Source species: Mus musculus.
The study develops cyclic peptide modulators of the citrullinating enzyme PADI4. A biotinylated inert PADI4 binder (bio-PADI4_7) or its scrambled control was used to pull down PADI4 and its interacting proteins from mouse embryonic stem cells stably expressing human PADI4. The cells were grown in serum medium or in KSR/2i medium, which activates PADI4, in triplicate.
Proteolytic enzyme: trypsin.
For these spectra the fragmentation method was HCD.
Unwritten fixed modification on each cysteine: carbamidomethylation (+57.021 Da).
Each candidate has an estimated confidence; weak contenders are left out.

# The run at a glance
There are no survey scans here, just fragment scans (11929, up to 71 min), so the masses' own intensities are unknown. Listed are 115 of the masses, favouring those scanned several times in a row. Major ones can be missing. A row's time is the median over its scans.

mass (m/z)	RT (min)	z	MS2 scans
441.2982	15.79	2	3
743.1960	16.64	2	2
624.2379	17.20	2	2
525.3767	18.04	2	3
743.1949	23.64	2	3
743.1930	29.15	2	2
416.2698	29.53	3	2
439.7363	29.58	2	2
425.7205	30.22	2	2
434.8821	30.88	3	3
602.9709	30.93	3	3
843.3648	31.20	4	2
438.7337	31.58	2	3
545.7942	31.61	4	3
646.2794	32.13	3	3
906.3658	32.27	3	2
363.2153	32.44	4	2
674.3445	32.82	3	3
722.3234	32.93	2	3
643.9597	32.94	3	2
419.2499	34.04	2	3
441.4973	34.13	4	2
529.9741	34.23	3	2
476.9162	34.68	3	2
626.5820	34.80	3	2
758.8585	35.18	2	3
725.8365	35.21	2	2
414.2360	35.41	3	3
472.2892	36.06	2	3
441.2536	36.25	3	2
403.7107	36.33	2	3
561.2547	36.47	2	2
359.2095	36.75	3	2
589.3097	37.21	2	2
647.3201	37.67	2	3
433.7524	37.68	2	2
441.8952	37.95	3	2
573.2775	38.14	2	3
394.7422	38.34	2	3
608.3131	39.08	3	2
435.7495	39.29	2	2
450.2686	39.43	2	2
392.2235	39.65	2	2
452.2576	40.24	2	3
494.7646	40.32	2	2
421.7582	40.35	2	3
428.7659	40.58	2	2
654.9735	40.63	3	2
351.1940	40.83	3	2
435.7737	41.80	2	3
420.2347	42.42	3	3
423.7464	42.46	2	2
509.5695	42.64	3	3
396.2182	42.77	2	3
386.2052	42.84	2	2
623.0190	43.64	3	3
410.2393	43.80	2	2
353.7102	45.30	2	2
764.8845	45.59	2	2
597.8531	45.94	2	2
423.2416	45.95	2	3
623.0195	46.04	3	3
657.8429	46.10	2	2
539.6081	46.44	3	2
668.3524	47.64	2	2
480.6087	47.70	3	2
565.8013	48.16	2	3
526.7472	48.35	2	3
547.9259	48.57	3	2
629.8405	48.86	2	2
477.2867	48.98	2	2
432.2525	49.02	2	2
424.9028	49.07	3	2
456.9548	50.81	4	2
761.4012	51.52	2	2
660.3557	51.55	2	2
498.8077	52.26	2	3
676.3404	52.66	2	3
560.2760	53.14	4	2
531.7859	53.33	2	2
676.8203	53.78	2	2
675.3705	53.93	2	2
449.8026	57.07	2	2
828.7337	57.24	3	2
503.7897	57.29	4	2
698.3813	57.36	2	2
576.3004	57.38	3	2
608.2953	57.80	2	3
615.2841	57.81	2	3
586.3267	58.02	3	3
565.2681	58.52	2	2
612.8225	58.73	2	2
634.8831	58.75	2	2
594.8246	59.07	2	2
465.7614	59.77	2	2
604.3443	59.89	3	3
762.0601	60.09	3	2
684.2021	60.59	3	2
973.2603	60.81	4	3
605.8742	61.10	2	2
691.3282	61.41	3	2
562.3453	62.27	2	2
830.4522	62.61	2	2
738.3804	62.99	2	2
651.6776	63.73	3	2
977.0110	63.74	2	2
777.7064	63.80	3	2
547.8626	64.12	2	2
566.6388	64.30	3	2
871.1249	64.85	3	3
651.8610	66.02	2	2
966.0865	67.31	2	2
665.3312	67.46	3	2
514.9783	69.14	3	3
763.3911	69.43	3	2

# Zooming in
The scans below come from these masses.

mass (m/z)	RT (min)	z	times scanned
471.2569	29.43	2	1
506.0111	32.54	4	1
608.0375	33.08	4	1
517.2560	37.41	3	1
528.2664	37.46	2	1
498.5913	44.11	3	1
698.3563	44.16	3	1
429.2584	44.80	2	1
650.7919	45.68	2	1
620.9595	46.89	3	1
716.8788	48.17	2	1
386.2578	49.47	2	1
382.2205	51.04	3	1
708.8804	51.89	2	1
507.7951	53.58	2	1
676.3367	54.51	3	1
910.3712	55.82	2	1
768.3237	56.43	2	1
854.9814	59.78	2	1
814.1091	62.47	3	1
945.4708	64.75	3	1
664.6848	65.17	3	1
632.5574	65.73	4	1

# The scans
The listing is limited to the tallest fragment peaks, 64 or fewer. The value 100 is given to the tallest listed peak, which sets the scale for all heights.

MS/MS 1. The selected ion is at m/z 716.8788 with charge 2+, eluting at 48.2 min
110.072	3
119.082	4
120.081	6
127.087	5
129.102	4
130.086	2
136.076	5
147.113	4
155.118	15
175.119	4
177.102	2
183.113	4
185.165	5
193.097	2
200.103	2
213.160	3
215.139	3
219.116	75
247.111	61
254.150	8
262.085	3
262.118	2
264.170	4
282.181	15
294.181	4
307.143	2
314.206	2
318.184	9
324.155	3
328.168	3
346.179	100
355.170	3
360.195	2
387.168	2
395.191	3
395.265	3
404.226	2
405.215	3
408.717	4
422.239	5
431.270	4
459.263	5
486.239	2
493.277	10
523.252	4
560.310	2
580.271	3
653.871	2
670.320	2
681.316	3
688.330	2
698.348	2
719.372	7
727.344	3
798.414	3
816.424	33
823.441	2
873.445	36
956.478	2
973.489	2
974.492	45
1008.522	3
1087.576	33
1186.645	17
Candidate sequences: {"M(ox)VVITGPPEAQFK": "99%"}
Peak annotations:
110.072	3	n/a
119.082	4	n/a
120.081	6	Imm-F
127.087	5	n/a
129.102	4	y1-H2O
130.086	2	y1-NH3
136.076	5	n/a
147.113	4	y1
155.118	15	n/a
175.119	4	n/a
177.102	2	n/a
183.113	4	b2-CH4SO
185.165	5	VI-CO internal
193.097	2	n/a
200.103	2	AQ internal
213.160	3	VI internal
215.139	3	IT internal
219.116	75	a2
247.111	61	b2
254.150	8	n/a
262.085	3	n/a
262.118	2	n/a
264.170	4	n/a
282.181	15	b3-CH4SO
294.181	4	y2
307.143	2	n/a
314.206	2	VIT internal
318.184	9	a3
324.155	3	PPE internal
328.168	3	b3-H2O
346.179	100	b3
355.170	3	n/a
360.195	2	n/a
387.168	2	n/a
395.191	3	PPEA internal
395.265	3	b4-CH4SO
404.226	2	y3-H2O
405.215	3	y3-NH3
408.717	4	y7^2
422.239	5	y3
431.270	4	a4
459.263	5	b4
486.239	2	n/a
493.277	10	y4
523.252	4	PPEAQ internal
560.310	2	b5
580.271	3	n/a
653.871	2	n/a
670.320	2	PPEAQF internal
681.316	3	n/a
688.330	2	n/a
698.348	2	n/a
719.372	7	y6
727.344	3	n/a
798.414	3	y7-H2O
816.424	33	y7
823.441	2	n/a
873.445	36	y8
956.478	2	y9-H2O
973.489	2	n/a
974.492	45	y9
1008.522	3	n/a
1087.576	33	y10
1186.645	17	y11

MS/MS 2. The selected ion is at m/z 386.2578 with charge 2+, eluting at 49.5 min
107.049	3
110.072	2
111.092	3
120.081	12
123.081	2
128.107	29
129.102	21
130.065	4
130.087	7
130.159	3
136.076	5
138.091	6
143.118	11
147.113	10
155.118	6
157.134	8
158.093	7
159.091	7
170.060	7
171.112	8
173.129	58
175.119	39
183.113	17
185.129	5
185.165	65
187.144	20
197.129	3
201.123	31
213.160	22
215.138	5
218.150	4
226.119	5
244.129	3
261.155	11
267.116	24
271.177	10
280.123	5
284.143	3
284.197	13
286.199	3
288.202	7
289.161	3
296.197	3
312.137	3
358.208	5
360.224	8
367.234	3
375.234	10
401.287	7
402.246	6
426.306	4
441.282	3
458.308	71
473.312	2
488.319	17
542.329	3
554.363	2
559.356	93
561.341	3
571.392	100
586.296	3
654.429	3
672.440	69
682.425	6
Candidate sequences: {"VTLGLIR": "50%", "VLALSLR": "35%"}
The evidence is split between these peptides.
Peak annotations, taking the likeliest candidate:
107.049	3	n/a
110.072	2	n/a
111.092	3	n/a
120.081	12	n/a
123.081	2	n/a
128.107	29	n/a
129.102	21	n/a
130.065	4	n/a
130.087	7	n/a
130.159	3	n/a
136.076	5	n/a
138.091	6	n/a
143.118	11	LG-CO internal
147.113	10	n/a
155.118	6	n/a
157.134	8	n/a
158.093	7	y1-NH3
159.091	7	n/a
170.060	7	n/a
171.112	8	LG internal
173.129	58	a2
175.119	39	y1
183.113	17	b2-H2O
185.129	5	n/a
185.165	65	n/a
187.144	20	TL-CO internal
197.129	3	TL-H2O internal
201.123	31	b2
213.160	22	n/a
215.138	5	TL internal
218.150	4	n/a
226.119	5	n/a
244.129	3	n/a
261.155	11	n/a
267.116	24	n/a
271.177	10	y2-NH3
280.123	5	n/a
284.143	3	n/a
284.197	13	LGL internal
286.199	3	y5^2
288.202	7	y2
289.161	3	n/a
296.197	3	b3-H2O
312.137	3	n/a
358.208	5	n/a
360.224	8	n/a
367.234	3	n/a
375.234	10	n/a
401.287	7	y3
402.246	6	n/a
426.306	4	n/a
441.282	3	y4-NH3
458.308	71	y4
473.312	2	n/a
488.319	17	n/a
542.329	3	n/a
554.363	2	y5-NH3
559.356	93	n/a
561.341	3	n/a
571.392	100	y5
586.296	3	n/a
654.429	3	y6-H2O
672.440	69	y6
682.425	6	n/a

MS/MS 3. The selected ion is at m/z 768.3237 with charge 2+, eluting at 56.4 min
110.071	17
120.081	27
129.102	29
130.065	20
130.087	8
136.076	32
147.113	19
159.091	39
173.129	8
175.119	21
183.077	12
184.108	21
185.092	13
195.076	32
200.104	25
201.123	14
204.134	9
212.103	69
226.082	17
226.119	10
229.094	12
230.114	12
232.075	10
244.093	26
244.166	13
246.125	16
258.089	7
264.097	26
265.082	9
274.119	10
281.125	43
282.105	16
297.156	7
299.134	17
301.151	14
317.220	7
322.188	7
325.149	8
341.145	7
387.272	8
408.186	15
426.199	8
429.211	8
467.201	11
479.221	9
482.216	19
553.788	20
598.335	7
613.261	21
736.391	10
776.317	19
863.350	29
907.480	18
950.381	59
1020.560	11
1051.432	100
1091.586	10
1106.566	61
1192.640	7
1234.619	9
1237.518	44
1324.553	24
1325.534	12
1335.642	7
Candidate sequences: {"NPSWTSSYMCFR": "99%"}
Peak annotations:
110.071	17	n/a
120.081	27	Imm-F
129.102	29	n/a
130.065	20	n/a
130.087	8	n/a
136.076	32	Imm-Y
147.113	19	n/a
159.091	39	Imm-W
173.129	8	n/a
175.119	21	y1
183.077	12	n/a
184.108	21	a2
185.092	13	PS internal
195.076	32	b2-NH3
200.104	25	n/a
201.123	14	n/a
204.134	9	n/a
212.103	69	b2
226.082	17	n/a
226.119	10	n/a
229.094	12	n/a
230.114	12	n/a
232.075	10	n/a
244.093	26	n/a
244.166	13	n/a
246.125	16	SW-CO internal
258.089	7	n/a
264.097	26	n/a
265.082	9	n/a
274.119	10	SW internal
281.125	43	b3-H2O
282.105	16	b3-NH3
297.156	7	n/a
299.134	17	b3
301.151	14	n/a
317.220	7	n/a
322.188	7	y2
325.149	8	n/a
341.145	7	n/a
387.272	8	n/a
408.186	15	n/a
426.199	8	n/a
429.211	8	n/a
467.201	11	b4-H2O
479.221	9	n/a
482.216	19	y3
553.788	20	n/a
598.335	7	n/a
613.261	21	y4
736.391	10	n/a
776.317	19	y5
863.350	29	y6
907.480	18	n/a
950.381	59	y7
1020.560	11	n/a
1051.432	100	y8
1091.586	10	n/a
1106.566	61	n/a
1192.640	7	n/a
1234.619	9	n/a
1237.518	44	y9
1324.553	24	y10
1325.534	12	n/a
1335.642	7	n/a
Probable co-eluting peptide: AQTGAPCLSFDIVR/2 at m/z 767.89, with b2 200.10, b3 301.15, y3 387.27, b5 429.21, y9 1106.57, y11 1234.62

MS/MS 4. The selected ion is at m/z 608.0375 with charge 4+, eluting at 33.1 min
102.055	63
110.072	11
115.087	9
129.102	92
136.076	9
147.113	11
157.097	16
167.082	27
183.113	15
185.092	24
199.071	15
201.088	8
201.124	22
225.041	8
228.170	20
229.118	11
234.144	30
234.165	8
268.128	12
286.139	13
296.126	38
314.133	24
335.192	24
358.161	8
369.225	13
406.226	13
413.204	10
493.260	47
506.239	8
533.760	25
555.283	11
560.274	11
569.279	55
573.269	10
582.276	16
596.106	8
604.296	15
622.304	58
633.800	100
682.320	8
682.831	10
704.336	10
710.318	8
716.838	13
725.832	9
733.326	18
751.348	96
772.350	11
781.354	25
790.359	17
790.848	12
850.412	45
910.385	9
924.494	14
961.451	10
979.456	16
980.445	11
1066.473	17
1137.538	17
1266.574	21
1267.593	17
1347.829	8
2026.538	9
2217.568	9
Candidate sequences: {"VKEPSHDTTAAEPSEVEESATSK": "99%"}
Peak annotations:
102.055	63	Imm-E
110.072	11	Imm-H
115.087	9	n/a
129.102	92	y1-H2O
136.076	9	n/a
147.113	11	y1
157.097	16	PS-CO internal
167.082	27	PS-H2O internal
183.113	15	n/a
185.092	24	PS internal
199.071	15	n/a
201.088	8	AE internal
201.124	22	EV-CO internal
225.041	8	n/a
228.170	20	b2
229.118	11	EV internal
234.144	30	y2
234.165	8	n/a
268.128	12	n/a
286.139	13	n/a
296.126	38	n/a
314.133	24	EPS internal
335.192	24	y3
358.161	8	EVE internal
369.225	13	n/a
406.226	13	y4
413.204	10	PSEV internal
493.260	47	y5
506.239	8	n/a
533.760	25	b10^2
555.283	11	n/a
560.274	11	b16^3
569.279	55	b11^2
573.269	10	y11-H2O^2
582.276	16	y11^2
596.106	8	n/a
604.296	15	y6-H2O
622.304	58	y6
633.800	100	b12^2
682.320	8	b13^2
682.831	10	n/a
704.336	10	n/a
710.318	8	n/a
716.838	13	b14-H2O^2
725.832	9	b14^2
733.326	18	y7-H2O
751.348	96	y7
772.350	11	n/a
781.354	25	b15-H2O^2
790.359	17	b15^2
790.848	12	n/a
850.412	45	y8
910.385	9	n/a
924.494	14	n/a
961.451	10	y9-H2O
979.456	16	y9
980.445	11	n/a
1066.473	17	y10
1137.538	17	b11
1266.574	21	b12
1267.593	17	n/a
1347.829	8	n/a
2026.538	9	n/a
2217.568	9	n/a

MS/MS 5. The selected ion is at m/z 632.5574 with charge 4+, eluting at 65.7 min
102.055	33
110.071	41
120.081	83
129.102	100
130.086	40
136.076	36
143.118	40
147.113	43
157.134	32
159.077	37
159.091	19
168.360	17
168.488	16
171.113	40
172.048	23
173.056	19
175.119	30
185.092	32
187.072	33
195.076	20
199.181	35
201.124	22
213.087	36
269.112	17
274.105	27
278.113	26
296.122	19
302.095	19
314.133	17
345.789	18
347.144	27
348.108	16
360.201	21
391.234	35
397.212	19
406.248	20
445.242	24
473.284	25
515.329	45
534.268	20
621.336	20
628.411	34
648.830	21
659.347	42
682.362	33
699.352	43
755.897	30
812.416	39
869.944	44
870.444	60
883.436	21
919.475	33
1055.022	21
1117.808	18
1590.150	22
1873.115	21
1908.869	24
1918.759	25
Candidate sequences: {"ETTGDGEVDLLTKELEDFEMKK": "90%"}
Peak annotations:
102.055	33	a1
110.071	41	n/a
120.081	83	Imm-F
129.102	100	y1-H2O
130.086	40	y1-NH3
136.076	36	n/a
143.118	40	n/a
147.113	43	y1
157.134	32	n/a
159.077	37	n/a
159.091	19	n/a
168.360	17	n/a
168.488	16	n/a
171.113	40	n/a
172.048	23	n/a
173.056	19	n/a
175.119	30	n/a
185.092	32	n/a
187.072	33	n/a
195.076	20	n/a
199.181	35	n/a
201.124	22	n/a
213.087	36	b2-H2O
269.112	17	n/a
274.105	27	TGD internal
278.113	26	n/a
296.122	19	n/a
302.095	19	n/a
314.133	17	b3-H2O
345.789	18	n/a
347.144	27	n/a
348.108	16	n/a
360.201	21	n/a
391.234	35	n/a
397.212	19	n/a
406.248	20	y3
445.242	24	n/a
473.284	25	n/a
515.329	45	n/a
534.268	20	n/a
621.336	20	n/a
628.411	34	n/a
648.830	21	y10^2
659.347	42	n/a
682.362	33	y5
699.352	43	y11^2
755.897	30	y12^2
812.416	39	n/a
869.944	44	y14^2
870.444	60	y14^2 isotope
883.436	21	n/a
919.475	33	y15^2
1055.022	21	n/a
1117.808	18	n/a
1590.150	22	n/a
1873.115	21	n/a
1908.869	24	n/a
1918.759	25	n/a

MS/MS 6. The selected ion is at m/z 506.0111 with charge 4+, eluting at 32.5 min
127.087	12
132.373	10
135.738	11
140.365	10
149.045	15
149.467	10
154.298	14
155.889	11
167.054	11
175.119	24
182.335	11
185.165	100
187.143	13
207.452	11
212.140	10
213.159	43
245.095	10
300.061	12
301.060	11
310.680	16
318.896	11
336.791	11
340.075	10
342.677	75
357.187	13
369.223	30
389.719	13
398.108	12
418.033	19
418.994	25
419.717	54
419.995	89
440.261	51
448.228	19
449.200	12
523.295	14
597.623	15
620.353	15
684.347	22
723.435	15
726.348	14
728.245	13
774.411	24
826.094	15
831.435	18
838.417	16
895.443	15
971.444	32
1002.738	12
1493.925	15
Candidate sequences: {"IVAERPGTNSTGPGPM(ox)APPR": "90%"}
Peak annotations:
127.087	12	n/a
132.373	10	n/a
135.738	11	n/a
140.365	10	n/a
149.045	15	n/a
149.467	10	n/a
154.298	14	n/a
155.889	11	n/a
167.054	11	n/a
175.119	24	y1
182.335	11	n/a
185.165	100	a2
187.143	13	n/a
207.452	11	n/a
212.140	10	n/a
213.159	43	b2
245.095	10	PM(ox) internal
300.061	12	n/a
301.060	11	n/a
310.680	16	y6-CH4SO^2
318.896	11	n/a
336.791	11	n/a
340.075	10	n/a
342.677	75	y6^2
357.187	13	AER internal
369.223	30	y3
389.719	13	n/a
398.108	12	n/a
418.033	19	n/a
418.994	25	n/a
419.717	54	y8^2
419.995	89	n/a
440.261	51	y4
448.228	19	y9^2
449.200	12	n/a
523.295	14	y5-CH4SO
597.623	15	n/a
620.353	15	y6-CH4SO
684.347	22	y6
723.435	15	n/a
726.348	14	n/a
728.245	13	n/a
774.411	24	n/a
826.094	15	n/a
831.435	18	n/a
838.417	16	y8
895.443	15	y9
971.444	32	n/a
1002.738	12	n/a
1493.925	15	n/a

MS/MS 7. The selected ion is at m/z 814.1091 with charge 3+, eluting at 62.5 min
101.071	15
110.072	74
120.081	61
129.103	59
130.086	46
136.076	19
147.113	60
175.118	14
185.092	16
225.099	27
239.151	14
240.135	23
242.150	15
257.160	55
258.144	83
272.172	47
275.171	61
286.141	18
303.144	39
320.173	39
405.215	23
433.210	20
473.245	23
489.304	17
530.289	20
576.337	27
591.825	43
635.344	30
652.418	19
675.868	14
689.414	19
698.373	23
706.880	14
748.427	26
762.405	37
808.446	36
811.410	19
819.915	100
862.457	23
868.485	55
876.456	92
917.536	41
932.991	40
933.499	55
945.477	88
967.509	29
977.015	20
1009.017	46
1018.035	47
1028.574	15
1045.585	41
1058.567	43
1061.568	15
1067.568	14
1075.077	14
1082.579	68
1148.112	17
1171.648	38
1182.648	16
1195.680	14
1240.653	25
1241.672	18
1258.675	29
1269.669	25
Candidate sequences: {"YRPQTLADLISHQDILSTIQK": "99%"}
Peak annotations:
101.071	15	Imm-Q
110.072	74	Imm-H
120.081	61	n/a
129.103	59	y1-H2O
130.086	46	y1-NH3
136.076	19	Imm-Y
147.113	60	y1
175.118	14	n/a
185.092	16	n/a
225.099	27	SH internal
239.151	14	n/a
240.135	23	n/a
242.150	15	IQ internal
257.160	55	y2-H2O
258.144	83	y2-NH3
272.172	47	n/a
275.171	61	y2
286.141	18	n/a
303.144	39	b2-NH3
320.173	39	b2
405.215	23	n/a
433.210	20	n/a
473.245	23	b8^2
489.304	17	y4
530.289	20	n/a
576.337	27	y5
591.825	43	y10^2
635.344	30	y11^2
652.418	19	n/a
675.868	14	n/a
689.414	19	y6
698.373	23	b12^2
706.880	14	n/a
748.427	26	y13^2
762.405	37	b13^2
808.446	36	parent-NH3^3
811.410	19	b14-NH3^2
819.915	100	b14^2
862.457	23	n/a
868.485	55	n/a
876.456	92	b15^2
917.536	41	y8
932.991	40	b16^2
933.499	55	b16^2 isotope
945.477	88	b8
967.509	29	b17-H2O^2
977.015	20	n/a
1009.017	46	n/a
1018.035	47	b18-H2O^2
1028.574	15	y9-NH3
1045.585	41	y9
1058.567	43	b9
1061.568	15	n/a
1067.568	14	n/a
1075.077	14	b19-NH3^2
1082.579	68	n/a
1148.112	17	n/a
1171.648	38	b10
1182.648	16	y10
1195.680	14	n/a
1240.653	25	b11-H2O
1241.672	18	b11-NH3
1258.675	29	b11
1269.669	25	y11

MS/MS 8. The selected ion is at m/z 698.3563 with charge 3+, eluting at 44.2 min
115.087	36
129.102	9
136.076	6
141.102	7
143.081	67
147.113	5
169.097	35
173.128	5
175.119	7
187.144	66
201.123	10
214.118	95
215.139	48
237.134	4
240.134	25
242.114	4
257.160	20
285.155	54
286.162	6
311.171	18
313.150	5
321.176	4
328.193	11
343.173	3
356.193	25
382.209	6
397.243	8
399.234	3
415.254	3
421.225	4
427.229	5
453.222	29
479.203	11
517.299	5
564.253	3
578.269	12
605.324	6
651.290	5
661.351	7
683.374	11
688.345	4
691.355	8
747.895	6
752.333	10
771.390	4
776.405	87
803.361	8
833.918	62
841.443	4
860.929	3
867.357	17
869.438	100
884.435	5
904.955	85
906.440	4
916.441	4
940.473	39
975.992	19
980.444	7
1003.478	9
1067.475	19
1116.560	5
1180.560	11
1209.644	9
Candidate sequences: {"AAAAAADGERPGPGPLLVGCSR": "99%"}
Peak annotations:
115.087	36	a2
129.102	9	n/a
136.076	6	n/a
141.102	7	n/a
143.081	67	b2
147.113	5	n/a
169.097	35	n/a
173.128	5	n/a
175.119	7	y1
187.144	66	n/a
201.123	10	n/a
214.118	95	b3
215.139	48	n/a
237.134	4	n/a
240.134	25	n/a
242.114	4	n/a
257.160	20	a4
285.155	54	b4
286.162	6	n/a
311.171	18	n/a
313.150	5	n/a
321.176	4	n/a
328.193	11	n/a
343.173	3	GER internal
356.193	25	b5
382.209	6	n/a
397.243	8	n/a
399.234	3	a6
415.254	3	n/a
421.225	4	n/a
427.229	5	b6
453.222	29	n/a
479.203	11	y4
517.299	5	n/a
564.253	3	n/a
578.269	12	y5
605.324	6	y12^2
651.290	5	n/a
661.351	7	n/a
683.374	11	y13^2
688.345	4	n/a
691.355	8	y6
747.895	6	y14^2
752.333	10	n/a
771.390	4	n/a
776.405	87	y15^2
803.361	8	n/a
833.918	62	y16^2
841.443	4	n/a
860.929	3	y17-NH3^2
867.357	17	n/a
869.438	100	y17^2
884.435	5	n/a
904.955	85	y18^2
906.440	4	n/a
916.441	4	n/a
940.473	39	y19^2
975.992	19	y20^2
980.444	7	n/a
1003.478	9	n/a
1067.475	19	n/a
1116.560	5	n/a
1180.560	11	n/a
1209.644	9	y12

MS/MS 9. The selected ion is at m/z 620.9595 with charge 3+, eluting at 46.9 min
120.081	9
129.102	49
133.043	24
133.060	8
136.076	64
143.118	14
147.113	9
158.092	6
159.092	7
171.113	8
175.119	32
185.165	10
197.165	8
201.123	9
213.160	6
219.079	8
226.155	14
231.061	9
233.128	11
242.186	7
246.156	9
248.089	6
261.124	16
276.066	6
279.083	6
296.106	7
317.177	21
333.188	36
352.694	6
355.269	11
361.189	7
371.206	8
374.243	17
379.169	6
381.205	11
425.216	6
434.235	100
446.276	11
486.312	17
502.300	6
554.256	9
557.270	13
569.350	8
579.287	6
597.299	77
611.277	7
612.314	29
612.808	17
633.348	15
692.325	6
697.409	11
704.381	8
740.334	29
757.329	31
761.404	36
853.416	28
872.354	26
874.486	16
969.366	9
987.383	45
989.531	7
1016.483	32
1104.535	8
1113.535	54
Candidate sequences: {"KLLMM(ox)AGIDDCYTSAR": "85%", "KLLM(ox)MAGIDDCYTSAR": "15%"}
The peaks do not settle the modification site.
Peak annotations, taking the likeliest candidate:
120.081	9	n/a
129.102	49	n/a
133.043	24	Imm-C(cam)
133.060	8	n/a
136.076	64	Imm-Y
143.118	14	GI-CO internal
147.113	9	n/a
158.092	6	y1-NH3
159.092	7	n/a
171.113	8	GI internal
175.119	32	y1
185.165	10	n/a
197.165	8	n/a
201.123	9	n/a
213.160	6	n/a
219.079	8	M(ox)A internal
226.155	14	n/a
231.061	9	DD internal
233.128	11	n/a
242.186	7	b2
246.156	9	y2
248.089	6	n/a
261.124	16	n/a
276.066	6	DC internal
279.083	6	MM(ox) internal
296.106	7	n/a
317.177	21	b5^2
333.188	36	y3
352.694	6	b6^2
355.269	11	b3
361.189	7	n/a
371.206	8	n/a
374.243	17	n/a
379.169	6	y6^2
381.205	11	b7^2
425.216	6	n/a
434.235	100	y4
446.276	11	n/a
486.312	17	b4
502.300	6	n/a
554.256	9	n/a
557.270	13	n/a
569.350	8	b5-CH4SO
579.287	6	y5-H2O
597.299	77	y5
611.277	7	n/a
612.314	29	n/a
612.808	17	n/a
633.348	15	b5
692.325	6	n/a
697.409	11	b7-CH4SO
704.381	8	b6
740.334	29	n/a
757.329	31	y6
761.404	36	b7
853.416	28	n/a
872.354	26	y7
874.486	16	b8
969.366	9	y8-H2O
987.383	45	y8
989.531	7	n/a
1016.483	32	n/a
1104.535	8	b10
1113.535	54	n/a

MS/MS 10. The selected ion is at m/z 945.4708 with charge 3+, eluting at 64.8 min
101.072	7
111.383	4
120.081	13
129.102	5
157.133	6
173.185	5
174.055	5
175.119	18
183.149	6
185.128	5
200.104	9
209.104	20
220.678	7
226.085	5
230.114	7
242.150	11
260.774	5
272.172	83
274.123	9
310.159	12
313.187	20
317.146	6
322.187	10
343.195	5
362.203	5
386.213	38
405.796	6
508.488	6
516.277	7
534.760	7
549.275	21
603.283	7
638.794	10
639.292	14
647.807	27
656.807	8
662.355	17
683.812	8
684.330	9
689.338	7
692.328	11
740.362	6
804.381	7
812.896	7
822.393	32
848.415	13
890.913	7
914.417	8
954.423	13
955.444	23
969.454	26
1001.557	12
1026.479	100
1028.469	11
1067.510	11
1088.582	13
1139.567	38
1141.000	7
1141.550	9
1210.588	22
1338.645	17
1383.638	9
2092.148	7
Candidate sequences: {"AHISSQNSELSSAALQALGFCLYNPR": "99%"}
Peak annotations:
101.072	7	Imm-Q
111.383	4	n/a
120.081	13	Imm-F
129.102	5	n/a
157.133	6	AL-CO internal
173.185	5	n/a
174.055	5	n/a
175.119	18	y1
183.149	6	n/a
185.128	5	AL internal
200.104	9	QA internal
209.104	20	b2
220.678	7	n/a
226.085	5	n/a
230.114	7	SAA internal
242.150	11	LQ internal
260.774	5	n/a
272.172	83	y2
274.123	9	CL internal
310.159	12	n/a
313.187	20	ALQ internal
317.146	6	SSAA internal
322.187	10	b3
343.195	5	SAAL internal
362.203	5	n/a
386.213	38	y3
405.796	6	n/a
508.488	6	n/a
516.277	7	n/a
534.760	7	n/a
549.275	21	y4
603.283	7	n/a
638.794	10	n/a
639.292	14	n/a
647.807	27	b13-H2O^2
656.807	8	b13^2
662.355	17	y5
683.812	8	b14-NH3^2
684.330	9	n/a
689.338	7	n/a
692.328	11	b14^2
740.362	6	b15-NH3^2
804.381	7	b16-NH3^2
812.896	7	b16^2
822.393	32	y6
848.415	13	b17^2
890.913	7	n/a
914.417	8	n/a
954.423	13	b9
955.444	23	n/a
969.454	26	y7
1001.557	12	n/a
1026.479	100	y8
1028.469	11	n/a
1067.510	11	b10
1088.582	13	n/a
1139.567	38	y9
1141.000	7	n/a
1141.550	9	n/a
1210.588	22	y10
1338.645	17	y11
1383.638	9	b14
2092.148	7	n/a

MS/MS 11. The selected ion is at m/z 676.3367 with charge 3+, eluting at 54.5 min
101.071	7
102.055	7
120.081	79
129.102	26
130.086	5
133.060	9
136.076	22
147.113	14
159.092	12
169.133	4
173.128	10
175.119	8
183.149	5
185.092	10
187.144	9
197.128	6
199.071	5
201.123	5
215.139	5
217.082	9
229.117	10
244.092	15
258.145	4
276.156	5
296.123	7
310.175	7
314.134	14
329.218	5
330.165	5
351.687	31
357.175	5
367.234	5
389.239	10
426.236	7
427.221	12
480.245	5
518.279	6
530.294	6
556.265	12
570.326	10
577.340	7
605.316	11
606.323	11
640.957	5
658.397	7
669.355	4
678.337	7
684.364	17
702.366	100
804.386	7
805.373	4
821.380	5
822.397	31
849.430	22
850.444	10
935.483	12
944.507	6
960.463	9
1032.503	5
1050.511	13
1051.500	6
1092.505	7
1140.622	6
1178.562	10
Candidate sequences: {"KSINYSELDQFPSELEK": "99%"}
Peak annotations:
101.071	7	Imm-Q
102.055	7	Imm-E
120.081	79	Imm-F
129.102	26	y1-H2O
130.086	5	y1-NH3
133.060	9	n/a
136.076	22	Imm-Y
147.113	14	y1
159.092	12	n/a
169.133	4	n/a
173.128	10	SI-CO internal
175.119	8	n/a
183.149	5	n/a
185.092	10	PS internal
187.144	9	n/a
197.128	6	n/a
199.071	5	SE-H2O internal
201.123	5	SI internal
215.139	5	n/a
217.082	9	SE internal
229.117	10	LD internal
244.092	15	DQ internal
258.145	4	y2-H2O
276.156	5	y2
296.123	7	PSE-H2O internal
310.175	7	n/a
314.134	14	PSE internal
329.218	5	b3
330.165	5	SEL internal
351.687	31	y6^2
357.175	5	LDQ internal
367.234	5	n/a
389.239	10	y3
426.236	7	b4-NH3
427.221	12	PSEL internal
480.245	5	y8-H2O^2
518.279	6	y4
530.294	6	n/a
556.265	12	PSELE internal
570.326	10	n/a
577.340	7	n/a
605.316	11	y5
606.323	11	b5
640.957	5	n/a
658.397	7	n/a
669.355	4	n/a
678.337	7	n/a
684.364	17	y6-H2O
702.366	100	y6
804.386	7	b7-H2O
805.373	4	b7-NH3
821.380	5	n/a
822.397	31	b7
849.430	22	y7
850.444	10	n/a
935.483	12	b8
944.507	6	n/a
960.463	9	y8-NH3
1032.503	5	b9-H2O
1050.511	13	b9
1051.500	6	n/a
1092.505	7	y9
1140.622	6	n/a
1178.562	10	b10

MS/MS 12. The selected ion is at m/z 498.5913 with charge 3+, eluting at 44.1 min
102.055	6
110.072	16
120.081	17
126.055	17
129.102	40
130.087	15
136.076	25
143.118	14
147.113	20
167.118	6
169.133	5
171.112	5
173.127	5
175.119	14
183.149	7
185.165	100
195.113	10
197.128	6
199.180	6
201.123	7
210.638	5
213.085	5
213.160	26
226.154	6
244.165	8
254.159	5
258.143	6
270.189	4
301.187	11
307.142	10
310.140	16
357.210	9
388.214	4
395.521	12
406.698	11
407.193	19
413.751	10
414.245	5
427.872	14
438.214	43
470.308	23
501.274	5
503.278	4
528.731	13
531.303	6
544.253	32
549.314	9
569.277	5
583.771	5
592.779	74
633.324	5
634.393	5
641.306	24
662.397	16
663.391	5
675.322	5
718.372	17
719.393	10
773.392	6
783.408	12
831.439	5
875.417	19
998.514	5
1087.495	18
Candidate sequences: {"VIPPPDWRPECK": "99%"}
Peak annotations:
102.055	6	Imm-E
110.072	16	n/a
120.081	17	n/a
126.055	17	n/a
129.102	40	y1-H2O
130.087	15	y1-NH3
136.076	25	n/a
143.118	14	n/a
147.113	20	y1
167.118	6	PP-CO internal
169.133	5	n/a
171.112	5	n/a
173.127	5	n/a
175.119	14	n/a
183.149	7	n/a
185.165	100	a2
195.113	10	PP internal
197.128	6	n/a
199.180	6	n/a
201.123	7	n/a
210.638	5	n/a
213.085	5	PD internal
213.160	26	b2
226.154	6	n/a
244.165	8	n/a
254.159	5	RP internal
258.143	6	n/a
270.189	4	n/a
301.187	11	n/a
307.142	10	y2
310.140	16	PPD internal
357.210	9	n/a
388.214	4	n/a
395.521	12	y9^3
406.698	11	n/a
407.193	19	PPPD internal
413.751	10	n/a
414.245	5	n/a
427.872	14	y10^3
438.214	43	y6^2
470.308	23	n/a
501.274	5	n/a
503.278	4	n/a
528.731	13	n/a
531.303	6	n/a
544.253	32	y8^2
549.314	9	n/a
569.277	5	n/a
583.771	5	y9-H2O^2
592.779	74	y9^2
633.324	5	n/a
634.393	5	n/a
641.306	24	y10^2
662.397	16	n/a
663.391	5	n/a
675.322	5	n/a
718.372	17	n/a
719.393	10	n/a
773.392	6	n/a
783.408	12	n/a
831.439	5	n/a
875.417	19	y6
998.514	5	n/a
1087.495	18	y8

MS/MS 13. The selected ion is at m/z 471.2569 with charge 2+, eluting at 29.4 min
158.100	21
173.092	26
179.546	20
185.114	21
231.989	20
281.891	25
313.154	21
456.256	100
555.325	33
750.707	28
Candidate sequences: {"ATVDVPPSR": "90%"}
Peak annotations:
158.100	21	n/a
173.092	26	b2
179.546	20	n/a
185.114	21	n/a
231.989	20	n/a
281.891	25	n/a
313.154	21	n/a
456.256	100	y4
555.325	33	y5
750.707	28	n/a

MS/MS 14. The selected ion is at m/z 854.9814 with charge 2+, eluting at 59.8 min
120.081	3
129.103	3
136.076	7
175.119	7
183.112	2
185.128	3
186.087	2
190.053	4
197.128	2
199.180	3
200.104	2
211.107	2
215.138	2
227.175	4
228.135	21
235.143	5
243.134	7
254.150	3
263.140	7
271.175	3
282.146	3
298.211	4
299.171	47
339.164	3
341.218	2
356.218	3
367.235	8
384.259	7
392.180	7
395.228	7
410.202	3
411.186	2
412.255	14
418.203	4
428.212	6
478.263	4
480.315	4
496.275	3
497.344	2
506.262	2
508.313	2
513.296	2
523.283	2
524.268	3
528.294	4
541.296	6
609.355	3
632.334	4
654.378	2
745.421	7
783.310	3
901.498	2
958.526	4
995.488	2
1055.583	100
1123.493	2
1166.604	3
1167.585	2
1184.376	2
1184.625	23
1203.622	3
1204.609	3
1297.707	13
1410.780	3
Candidate sequences: {"LNALLEPGGVLTINER": "99%"}
Peak annotations:
120.081	3	n/a
129.103	3	n/a
136.076	7	n/a
175.119	7	y1
183.112	2	n/a
185.128	3	AL internal
186.087	2	NA internal
190.053	4	n/a
197.128	2	LT-H2O internal
199.180	3	LL-CO internal
200.104	2	n/a
211.107	2	b2-NH3
215.138	2	LT internal
227.175	4	LL internal
228.135	21	b2
235.143	5	n/a
243.134	7	LE internal
254.150	3	n/a
263.140	7	n/a
271.175	3	a3
282.146	3	b3-NH3
298.211	4	ALL internal
299.171	47	b3
339.164	3	n/a
341.218	2	n/a
356.218	3	LLE internal
367.235	8	n/a
384.259	7	a4
392.180	7	n/a
395.228	7	b4-NH3
410.202	3	n/a
411.186	2	n/a
412.255	14	b4
418.203	4	y3
428.212	6	n/a
478.263	4	n/a
480.315	4	n/a
496.275	3	n/a
497.344	2	n/a
506.262	2	n/a
508.313	2	b5-NH3
513.296	2	n/a
523.283	2	n/a
524.268	3	n/a
528.294	4	y10^2
541.296	6	n/a
609.355	3	n/a
632.334	4	y5
654.378	2	b6
745.421	7	y6
783.310	3	n/a
901.498	2	y8
958.526	4	y9
995.488	2	n/a
1055.583	100	y10
1123.493	2	n/a
1166.604	3	y11-H2O
1167.585	2	y11-NH3
1184.376	2	n/a
1184.625	23	y11
1203.622	3	n/a
1204.609	3	n/a
1297.707	13	y12
1410.780	3	y13

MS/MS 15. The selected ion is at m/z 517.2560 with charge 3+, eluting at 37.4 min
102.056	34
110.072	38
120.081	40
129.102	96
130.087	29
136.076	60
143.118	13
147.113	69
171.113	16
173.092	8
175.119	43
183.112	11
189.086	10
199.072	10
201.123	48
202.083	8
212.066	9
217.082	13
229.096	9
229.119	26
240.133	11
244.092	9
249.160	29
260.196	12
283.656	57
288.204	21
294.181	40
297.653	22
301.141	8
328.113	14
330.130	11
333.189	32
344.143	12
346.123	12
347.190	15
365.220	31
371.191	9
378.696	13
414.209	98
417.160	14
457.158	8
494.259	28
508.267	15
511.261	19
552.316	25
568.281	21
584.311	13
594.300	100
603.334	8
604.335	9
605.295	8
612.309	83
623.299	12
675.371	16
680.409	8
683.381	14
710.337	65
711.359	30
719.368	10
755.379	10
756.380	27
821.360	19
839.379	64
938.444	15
Candidate sequences: {"ARADPTVESEEAFK": "99%"}
Peak annotations:
102.056	34	Imm-E
110.072	38	n/a
120.081	40	Imm-F
129.102	96	y1-H2O
130.087	29	y1-NH3
136.076	60	n/a
143.118	13	n/a
147.113	69	y1
171.113	16	n/a
173.092	8	n/a
175.119	43	n/a
183.112	11	y3^2
189.086	10	ES-CO internal
199.072	10	ES-H2O internal
201.123	48	TV internal
202.083	8	n/a
212.066	9	n/a
217.082	13	ES internal
229.096	9	n/a
229.119	26	VE internal
240.133	11	n/a
244.092	9	n/a
249.160	29	n/a
260.196	12	n/a
283.656	57	n/a
288.204	21	n/a
294.181	40	y2
297.653	22	b6-H2O^2
301.141	8	n/a
328.113	14	ESE-H2O internal
330.130	11	EEA internal
333.189	32	n/a
344.143	12	n/a
346.123	12	ESE internal
347.190	15	b7-H2O^2
365.220	31	y3
371.191	9	n/a
378.696	13	n/a
414.209	98	b4
417.160	14	SEEA internal
457.158	8	n/a
494.259	28	y4
508.267	15	n/a
511.261	19	b5
552.316	25	n/a
568.281	21	n/a
584.311	13	a6
594.300	100	b6-H2O
603.334	8	n/a
604.335	9	n/a
605.295	8	y5-H2O
612.309	83	b6
623.299	12	y5
675.371	16	n/a
680.409	8	n/a
683.381	14	n/a
710.337	65	y6
711.359	30	n/a
719.368	10	n/a
755.379	10	n/a
756.380	27	n/a
821.360	19	y7-H2O
839.379	64	y7
938.444	15	y8

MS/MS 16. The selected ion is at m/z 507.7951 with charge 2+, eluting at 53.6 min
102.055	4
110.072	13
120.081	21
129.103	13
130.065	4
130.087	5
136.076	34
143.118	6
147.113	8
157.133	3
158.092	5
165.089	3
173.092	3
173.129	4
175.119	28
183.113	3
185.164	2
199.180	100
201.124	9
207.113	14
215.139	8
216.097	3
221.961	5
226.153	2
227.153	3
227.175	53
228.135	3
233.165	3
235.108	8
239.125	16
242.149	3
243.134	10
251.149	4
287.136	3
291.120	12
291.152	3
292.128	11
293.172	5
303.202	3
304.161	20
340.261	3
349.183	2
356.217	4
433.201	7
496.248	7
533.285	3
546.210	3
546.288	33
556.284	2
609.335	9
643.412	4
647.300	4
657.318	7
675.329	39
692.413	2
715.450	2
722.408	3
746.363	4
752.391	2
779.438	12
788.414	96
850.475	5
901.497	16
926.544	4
Candidate sequences: {"LLLELEER": "99%"}
Peak annotations:
102.055	4	Imm-E
110.072	13	n/a
120.081	21	n/a
129.103	13	n/a
130.065	4	n/a
130.087	5	n/a
136.076	34	n/a
143.118	6	n/a
147.113	8	n/a
157.133	3	n/a
158.092	5	y1-NH3
165.089	3	n/a
173.092	3	n/a
173.129	4	n/a
175.119	28	y1
183.113	3	n/a
185.164	2	n/a
199.180	100	a2
201.124	9	n/a
207.113	14	n/a
215.139	8	LE-CO internal
216.097	3	n/a
221.961	5	n/a
226.153	2	n/a
227.153	3	n/a
227.175	53	b2
228.135	3	n/a
233.165	3	n/a
235.108	8	n/a
239.125	16	n/a
242.149	3	n/a
243.134	10	LE internal
251.149	4	n/a
287.136	3	y2-NH3
291.120	12	n/a
291.152	3	n/a
292.128	11	n/a
293.172	5	n/a
303.202	3	n/a
304.161	20	y2
340.261	3	b3
349.183	2	n/a
356.217	4	LLE internal
433.201	7	y3
496.248	7	n/a
533.285	3	n/a
546.210	3	n/a
546.288	33	y4
556.284	2	n/a
609.335	9	n/a
643.412	4	n/a
647.300	4	n/a
657.318	7	y5-H2O
675.329	39	y5
692.413	2	n/a
715.450	2	n/a
722.408	3	n/a
746.363	4	n/a
752.391	2	n/a
779.438	12	n/a
788.414	96	y6
850.475	5	n/a
901.497	16	y7
926.544	4	n/a

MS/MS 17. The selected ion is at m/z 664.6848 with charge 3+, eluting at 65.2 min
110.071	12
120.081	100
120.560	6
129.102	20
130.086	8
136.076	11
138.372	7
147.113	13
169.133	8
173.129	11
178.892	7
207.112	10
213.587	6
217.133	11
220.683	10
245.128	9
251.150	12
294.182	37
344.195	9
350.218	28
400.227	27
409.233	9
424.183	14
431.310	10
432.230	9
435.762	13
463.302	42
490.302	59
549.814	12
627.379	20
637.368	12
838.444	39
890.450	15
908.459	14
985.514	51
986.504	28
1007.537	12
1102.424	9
Candidate sequences: {"LVHLPSCTVFSNFPVFK": "99%"}
Peak annotations:
110.071	12	Imm-H
120.081	100	Imm-F
120.560	6	n/a
129.102	20	y1-H2O
130.086	8	y1-NH3
136.076	11	n/a
138.372	7	n/a
147.113	13	y1
169.133	8	n/a
173.129	11	n/a
178.892	7	n/a
207.112	10	n/a
213.587	6	n/a
217.133	11	FP-CO internal
220.683	10	n/a
245.128	9	FP internal
251.150	12	HL internal
294.182	37	y2
344.195	9	FPV internal
350.218	28	b3
400.227	27	n/a
409.233	9	n/a
424.183	14	n/a
431.310	10	n/a
432.230	9	n/a
435.762	13	n/a
463.302	42	b4
490.302	59	y4
549.814	12	n/a
627.379	20	n/a
637.368	12	y5
838.444	39	y7
890.450	15	y15^2
908.459	14	b8
985.514	51	y8
986.504	28	n/a
1007.537	12	b9
1102.424	9	n/a

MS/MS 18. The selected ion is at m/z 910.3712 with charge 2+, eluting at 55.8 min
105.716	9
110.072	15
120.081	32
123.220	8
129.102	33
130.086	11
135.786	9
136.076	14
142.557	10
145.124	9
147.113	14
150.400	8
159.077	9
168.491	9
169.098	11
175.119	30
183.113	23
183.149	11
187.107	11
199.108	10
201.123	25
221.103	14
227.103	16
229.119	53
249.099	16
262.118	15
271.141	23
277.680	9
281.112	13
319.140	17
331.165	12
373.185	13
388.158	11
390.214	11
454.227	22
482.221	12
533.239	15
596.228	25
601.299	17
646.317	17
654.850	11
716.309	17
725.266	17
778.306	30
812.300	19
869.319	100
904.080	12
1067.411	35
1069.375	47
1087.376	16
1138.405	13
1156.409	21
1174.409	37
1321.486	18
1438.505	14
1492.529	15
Candidate sequences: {"LDVGNFSW(diox)GSECCTR": "90%"}
Peak annotations:
105.716	9	n/a
110.072	15	n/a
120.081	32	Imm-F
123.220	8	n/a
129.102	33	n/a
130.086	11	n/a
135.786	9	n/a
136.076	14	n/a
142.557	10	n/a
145.124	9	n/a
147.113	14	n/a
150.400	8	n/a
159.077	9	n/a
168.491	9	n/a
169.098	11	n/a
175.119	30	y1
183.113	23	n/a
183.149	11	n/a
187.107	11	n/a
199.108	10	n/a
201.123	25	a2
221.103	14	n/a
227.103	16	n/a
229.119	53	b2
249.099	16	n/a
262.118	15	NF internal
271.141	23	VGN internal
277.680	9	n/a
281.112	13	n/a
319.140	17	GNF internal
331.165	12	n/a
373.185	13	n/a
388.158	11	n/a
390.214	11	n/a
454.227	22	n/a
482.221	12	b5-NH3
533.239	15	n/a
596.228	25	y4
601.299	17	n/a
646.317	17	b6
654.850	11	n/a
716.309	17	b7-NH3
725.266	17	y5
778.306	30	n/a
812.300	19	y6
869.319	100	y7
904.080	12	n/a
1067.411	35	n/a
1069.375	47	y8-H2O
1087.376	16	y8
1138.405	13	n/a
1156.409	21	y9-H2O
1174.409	37	y9
1321.486	18	y10
1438.505	14	n/a
1492.529	15	y12

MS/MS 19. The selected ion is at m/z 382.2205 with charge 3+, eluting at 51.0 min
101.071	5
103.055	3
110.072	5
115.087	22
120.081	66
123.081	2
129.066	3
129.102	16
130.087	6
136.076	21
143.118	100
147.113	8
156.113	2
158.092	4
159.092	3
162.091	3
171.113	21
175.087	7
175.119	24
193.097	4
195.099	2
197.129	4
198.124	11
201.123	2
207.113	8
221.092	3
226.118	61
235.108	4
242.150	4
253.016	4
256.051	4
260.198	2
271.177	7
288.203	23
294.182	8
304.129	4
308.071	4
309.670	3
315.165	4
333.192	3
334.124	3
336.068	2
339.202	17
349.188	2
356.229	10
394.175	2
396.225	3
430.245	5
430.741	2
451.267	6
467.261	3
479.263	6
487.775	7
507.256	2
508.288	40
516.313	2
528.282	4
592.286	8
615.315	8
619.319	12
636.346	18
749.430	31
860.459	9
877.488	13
Candidate sequences: {"AVPQLQGYLR": "99%"}
Peak annotations:
101.071	5	Imm-Q
103.055	3	n/a
110.072	5	n/a
115.087	22	n/a
120.081	66	n/a
123.081	2	n/a
129.066	3	n/a
129.102	16	n/a
130.087	6	n/a
136.076	21	Imm-Y
143.118	100	a2
147.113	8	n/a
156.113	2	n/a
158.092	4	y1-NH3
159.092	3	n/a
162.091	3	n/a
171.113	21	b2
175.087	7	n/a
175.119	24	y1
193.097	4	GY-CO internal
195.099	2	n/a
197.129	4	VP internal
198.124	11	PQ-CO internal
201.123	2	n/a
207.113	8	n/a
221.092	3	GY internal
226.118	61	PQ internal
235.108	4	n/a
242.150	4	QL internal
253.016	4	n/a
256.051	4	n/a
260.198	2	n/a
271.177	7	y2-NH3
288.203	23	y2
294.182	8	n/a
304.129	4	n/a
308.071	4	n/a
309.670	3	n/a
315.165	4	n/a
333.192	3	n/a
334.124	3	n/a
336.068	2	n/a
339.202	17	PQL internal
349.188	2	n/a
356.229	10	n/a
394.175	2	n/a
396.225	3	b4
430.245	5	n/a
430.741	2	n/a
451.267	6	y3
467.261	3	PQLQ internal
479.263	6	y8-NH3^2
487.775	7	y8^2
507.256	2	n/a
508.288	40	y4
516.313	2	n/a
528.282	4	n/a
592.286	8	n/a
615.315	8	n/a
619.319	12	y5-NH3
636.346	18	y5
749.430	31	y6
860.459	9	y7-NH3
877.488	13	y7

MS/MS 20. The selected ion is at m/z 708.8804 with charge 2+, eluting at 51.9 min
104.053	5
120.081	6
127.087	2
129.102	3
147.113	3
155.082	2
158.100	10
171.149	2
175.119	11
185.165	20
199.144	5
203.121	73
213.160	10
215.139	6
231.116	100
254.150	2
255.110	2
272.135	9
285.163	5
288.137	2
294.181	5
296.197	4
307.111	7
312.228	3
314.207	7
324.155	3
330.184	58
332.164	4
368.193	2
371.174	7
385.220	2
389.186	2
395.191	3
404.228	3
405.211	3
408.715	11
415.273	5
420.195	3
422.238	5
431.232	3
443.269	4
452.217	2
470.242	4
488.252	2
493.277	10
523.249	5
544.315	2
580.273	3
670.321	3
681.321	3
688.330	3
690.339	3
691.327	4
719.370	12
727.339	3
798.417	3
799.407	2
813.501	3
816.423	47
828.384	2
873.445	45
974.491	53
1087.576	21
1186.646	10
Relative to scan 1, the neutral mass is about 16.00 Da lighter. Shared peaks include scan 1's y4, y6, y7, y7^2, y8, y9, y10 and y11. Moved by the same mass: that scan's b2 to 231.12, b3 to 330.18, b4 to 443.27, b5 to 544.32.
Candidate sequences: {"MVVITGPPEAQFK": "99%"}
Peak annotations:
104.053	5	Imm-M
120.081	6	Imm-F
127.087	2	GP-CO internal
129.102	3	y1-H2O
147.113	3	y1
155.082	2	GP internal
158.100	10	n/a
171.149	2	VV-CO internal
175.119	11	n/a
185.165	20	VI-CO internal
199.144	5	VV internal
203.121	73	a2
213.160	10	VI internal
215.139	6	IT internal
231.116	100	b2
254.150	2	n/a
255.110	2	n/a
272.135	9	n/a
285.163	5	n/a
288.137	2	n/a
294.181	5	y2
296.197	4	VIT-H2O internal
307.111	7	n/a
312.228	3	VVI internal
314.207	7	VIT internal
324.155	3	PPE internal
330.184	58	b3
332.164	4	n/a
368.193	2	n/a
371.174	7	n/a
385.220	2	n/a
389.186	2	n/a
395.191	3	PPEA internal
404.228	3	y3-H2O
405.211	3	y3-NH3
408.715	11	y7^2
415.273	5	a4
420.195	3	n/a
422.238	5	y3
431.232	3	n/a
443.269	4	b4
452.217	2	n/a
470.242	4	n/a
488.252	2	n/a
493.277	10	y4
523.249	5	PPEAQ internal
544.315	2	b5
580.273	3	n/a
670.321	3	PPEAQF internal
681.321	3	n/a
688.330	3	n/a
690.339	3	n/a
691.327	4	n/a
719.370	12	y6
727.339	3	n/a
798.417	3	y7-H2O
799.407	2	n/a
813.501	3	n/a
816.423	47	y7
828.384	2	n/a
873.445	45	y8
974.491	53	y9
1087.576	21	y10
1186.646	10	y11

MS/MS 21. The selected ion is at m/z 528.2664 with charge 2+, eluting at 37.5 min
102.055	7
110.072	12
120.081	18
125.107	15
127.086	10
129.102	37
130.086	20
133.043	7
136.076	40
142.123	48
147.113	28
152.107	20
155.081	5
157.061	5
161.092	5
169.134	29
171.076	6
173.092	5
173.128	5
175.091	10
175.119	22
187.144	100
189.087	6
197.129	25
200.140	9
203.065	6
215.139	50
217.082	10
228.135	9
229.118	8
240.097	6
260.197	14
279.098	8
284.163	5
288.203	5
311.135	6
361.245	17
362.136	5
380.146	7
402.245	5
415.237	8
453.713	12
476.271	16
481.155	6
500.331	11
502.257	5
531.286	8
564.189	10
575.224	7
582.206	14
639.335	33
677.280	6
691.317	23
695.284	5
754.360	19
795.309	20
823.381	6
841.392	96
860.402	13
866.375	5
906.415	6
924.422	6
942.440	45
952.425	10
Candidate sequences: {"LTSDYDTLK": "99%"}
Peak annotations:
102.055	7	n/a
110.072	12	n/a
120.081	18	n/a
125.107	15	n/a
127.086	10	n/a
129.102	37	y1-H2O
130.086	20	y1-NH3
133.043	7	n/a
136.076	40	Imm-Y
142.123	48	n/a
147.113	28	y1
152.107	20	n/a
155.081	5	n/a
157.061	5	n/a
161.092	5	TS-CO internal
169.134	29	n/a
171.076	6	TS-H2O internal
173.092	5	n/a
173.128	5	n/a
175.091	10	n/a
175.119	22	n/a
187.144	100	a2
189.087	6	TS internal
197.129	25	b2-H2O
200.140	9	n/a
203.065	6	SD internal
215.139	50	b2
217.082	10	DT internal
228.135	9	n/a
229.118	8	n/a
240.097	6	n/a
260.197	14	y2
279.098	8	DY internal
284.163	5	b3-H2O
288.203	5	n/a
311.135	6	n/a
361.245	17	y3
362.136	5	YDT-H2O internal
380.146	7	YDT internal
402.245	5	n/a
415.237	8	n/a
453.713	12	n/a
476.271	16	y4
481.155	6	SDYD internal
500.331	11	n/a
502.257	5	n/a
531.286	8	n/a
564.189	10	n/a
575.224	7	n/a
582.206	14	n/a
639.335	33	y5
677.280	6	b6-H2O
691.317	23	n/a
695.284	5	b6
754.360	19	y6
795.309	20	n/a
823.381	6	y7-H2O
841.392	96	y7
860.402	13	n/a
866.375	5	n/a
906.415	6	n/a
924.422	6	y8-H2O
942.440	45	y8
952.425	10	n/a

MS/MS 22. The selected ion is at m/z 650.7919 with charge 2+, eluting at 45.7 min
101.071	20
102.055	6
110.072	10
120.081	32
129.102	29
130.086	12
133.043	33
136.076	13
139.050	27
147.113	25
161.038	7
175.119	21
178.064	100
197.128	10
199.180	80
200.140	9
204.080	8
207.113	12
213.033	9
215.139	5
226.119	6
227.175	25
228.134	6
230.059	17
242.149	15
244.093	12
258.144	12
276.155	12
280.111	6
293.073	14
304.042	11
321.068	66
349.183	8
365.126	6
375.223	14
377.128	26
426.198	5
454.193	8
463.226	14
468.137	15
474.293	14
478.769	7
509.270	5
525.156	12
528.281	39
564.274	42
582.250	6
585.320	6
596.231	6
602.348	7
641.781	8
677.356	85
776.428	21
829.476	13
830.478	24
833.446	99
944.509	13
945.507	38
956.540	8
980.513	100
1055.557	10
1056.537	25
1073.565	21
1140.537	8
Candidate sequences: {"CCFGVLTNSSR": "99%"}
Peak annotations:
101.071	20	n/a
102.055	6	n/a
110.072	10	n/a
120.081	32	Imm-F
129.102	29	n/a
130.086	12	n/a
133.043	33	a1
136.076	13	n/a
139.050	27	n/a
147.113	25	n/a
161.038	7	n/a
175.119	21	y1
178.064	100	n/a
197.128	10	LT-H2O internal
199.180	80	n/a
200.140	9	n/a
204.080	8	n/a
207.113	12	n/a
213.033	9	n/a
215.139	5	LT internal
226.119	6	n/a
227.175	25	n/a
228.134	6	n/a
230.059	17	n/a
242.149	15	n/a
244.093	12	n/a
258.144	12	n/a
276.155	12	n/a
280.111	6	n/a
293.073	14	a2
304.042	11	n/a
321.068	66	b2
349.183	8	y3
365.126	6	CFG internal
375.223	14	n/a
377.128	26	n/a
426.198	5	n/a
454.193	8	n/a
463.226	14	y4
468.137	15	b3
474.293	14	n/a
478.769	7	n/a
509.270	5	n/a
525.156	12	b4
528.281	39	n/a
564.274	42	y5
582.250	6	n/a
585.320	6	n/a
596.231	6	n/a
602.348	7	n/a
641.781	8	parent-H2O^2
677.356	85	y6
776.428	21	y7
829.476	13	n/a
830.478	24	n/a
833.446	99	y8
944.509	13	n/a
945.507	38	n/a
956.540	8	n/a
980.513	100	y9
1055.557	10	n/a
1056.537	25	n/a
1073.565	21	n/a
1140.537	8	y10
Probable co-eluting peptide: ILQDGGLQVVEK/2 at m/z 649.87, with y1 147.11, b2 227.18, y2 276.16, y3 375.22, y4 474.29, y5 602.35, y8 829.48, y9 944.51

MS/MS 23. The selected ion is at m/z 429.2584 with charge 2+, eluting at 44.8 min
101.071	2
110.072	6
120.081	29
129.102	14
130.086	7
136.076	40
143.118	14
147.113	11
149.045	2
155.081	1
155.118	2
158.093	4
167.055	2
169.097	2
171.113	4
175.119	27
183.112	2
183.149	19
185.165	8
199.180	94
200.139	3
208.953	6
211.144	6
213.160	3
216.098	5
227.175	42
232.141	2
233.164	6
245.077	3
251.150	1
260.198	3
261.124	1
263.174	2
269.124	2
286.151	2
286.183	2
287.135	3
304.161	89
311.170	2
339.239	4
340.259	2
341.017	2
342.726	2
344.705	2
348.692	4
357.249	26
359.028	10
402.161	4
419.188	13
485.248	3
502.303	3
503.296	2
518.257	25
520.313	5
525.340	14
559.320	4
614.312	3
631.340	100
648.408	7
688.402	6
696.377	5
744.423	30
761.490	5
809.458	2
Candidate sequences: {"ILLVDER": "99%"}
Peak annotations:
101.071	2	n/a
110.072	6	n/a
120.081	29	n/a
129.102	14	n/a
130.086	7	n/a
136.076	40	n/a
143.118	14	n/a
147.113	11	n/a
149.045	2	n/a
155.081	1	n/a
155.118	2	n/a
158.093	4	y1-NH3
167.055	2	n/a
169.097	2	n/a
171.113	4	n/a
175.119	27	y1
183.112	2	n/a
183.149	19	n/a
185.165	8	LV-CO internal
199.180	94	a2
200.139	3	n/a
208.953	6	n/a
211.144	6	n/a
213.160	3	LV internal
216.098	5	n/a
227.175	42	b2
232.141	2	n/a
233.164	6	n/a
245.077	3	DE internal
251.150	1	n/a
260.198	3	n/a
261.124	1	n/a
263.174	2	n/a
269.124	2	n/a
286.151	2	y2-H2O
286.183	2	n/a
287.135	3	y2-NH3
304.161	89	y2
311.170	2	n/a
339.239	4	n/a
340.259	2	b3
341.017	2	n/a
342.726	2	n/a
344.705	2	n/a
348.692	4	n/a
357.249	26	n/a
359.028	10	n/a
402.161	4	y3-NH3
419.188	13	y3
485.248	3	n/a
502.303	3	n/a
503.296	2	n/a
518.257	25	y4
520.313	5	n/a
525.340	14	n/a
559.320	4	n/a
614.312	3	y5-NH3
631.340	100	y5
648.408	7	n/a
688.402	6	n/a
696.377	5	n/a
744.423	30	y6
761.490	5	n/a
809.458	2	n/a

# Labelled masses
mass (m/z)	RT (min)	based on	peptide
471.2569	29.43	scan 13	ATVDVPPSR
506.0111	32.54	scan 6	IVAERPGTNSTGPGPM(ox)APPR
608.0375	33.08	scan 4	VKEPSHDTTAAEPSEVEESATSK
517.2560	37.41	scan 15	ARADPTVESEEAFK
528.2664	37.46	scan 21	LTSDYDTLK
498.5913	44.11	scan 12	VIPPPDWRPECK
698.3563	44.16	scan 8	AAAAAADGERPGPGPLLVGCSR
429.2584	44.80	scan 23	ILLVDER
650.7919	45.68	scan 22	CCFGVLTNSSR
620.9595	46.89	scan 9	KLLMM(ox)AGIDDCYTSAR (site uncertain)
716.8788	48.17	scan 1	M(ox)VVITGPPEAQFK
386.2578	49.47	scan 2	VTLGLIR (uncertain)
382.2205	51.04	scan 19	AVPQLQGYLR
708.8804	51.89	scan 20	MVVITGPPEAQFK
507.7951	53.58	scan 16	LLLELEER
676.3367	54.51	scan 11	KSINYSELDQFPSELEK
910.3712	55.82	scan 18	LDVGNFSW(diox)GSECCTR
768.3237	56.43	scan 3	NPSWTSSYMCFR
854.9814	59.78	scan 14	LNALLEPGGVLTINER
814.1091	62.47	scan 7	YRPQTLADLISHQDILSTIQK
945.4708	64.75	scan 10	AHISSQNSELSSAALQALGFCLYNPR
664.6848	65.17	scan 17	LVHLPSCTVFSNFPVFK
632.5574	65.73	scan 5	ETTGDGEVDLLTKELEDFEMKK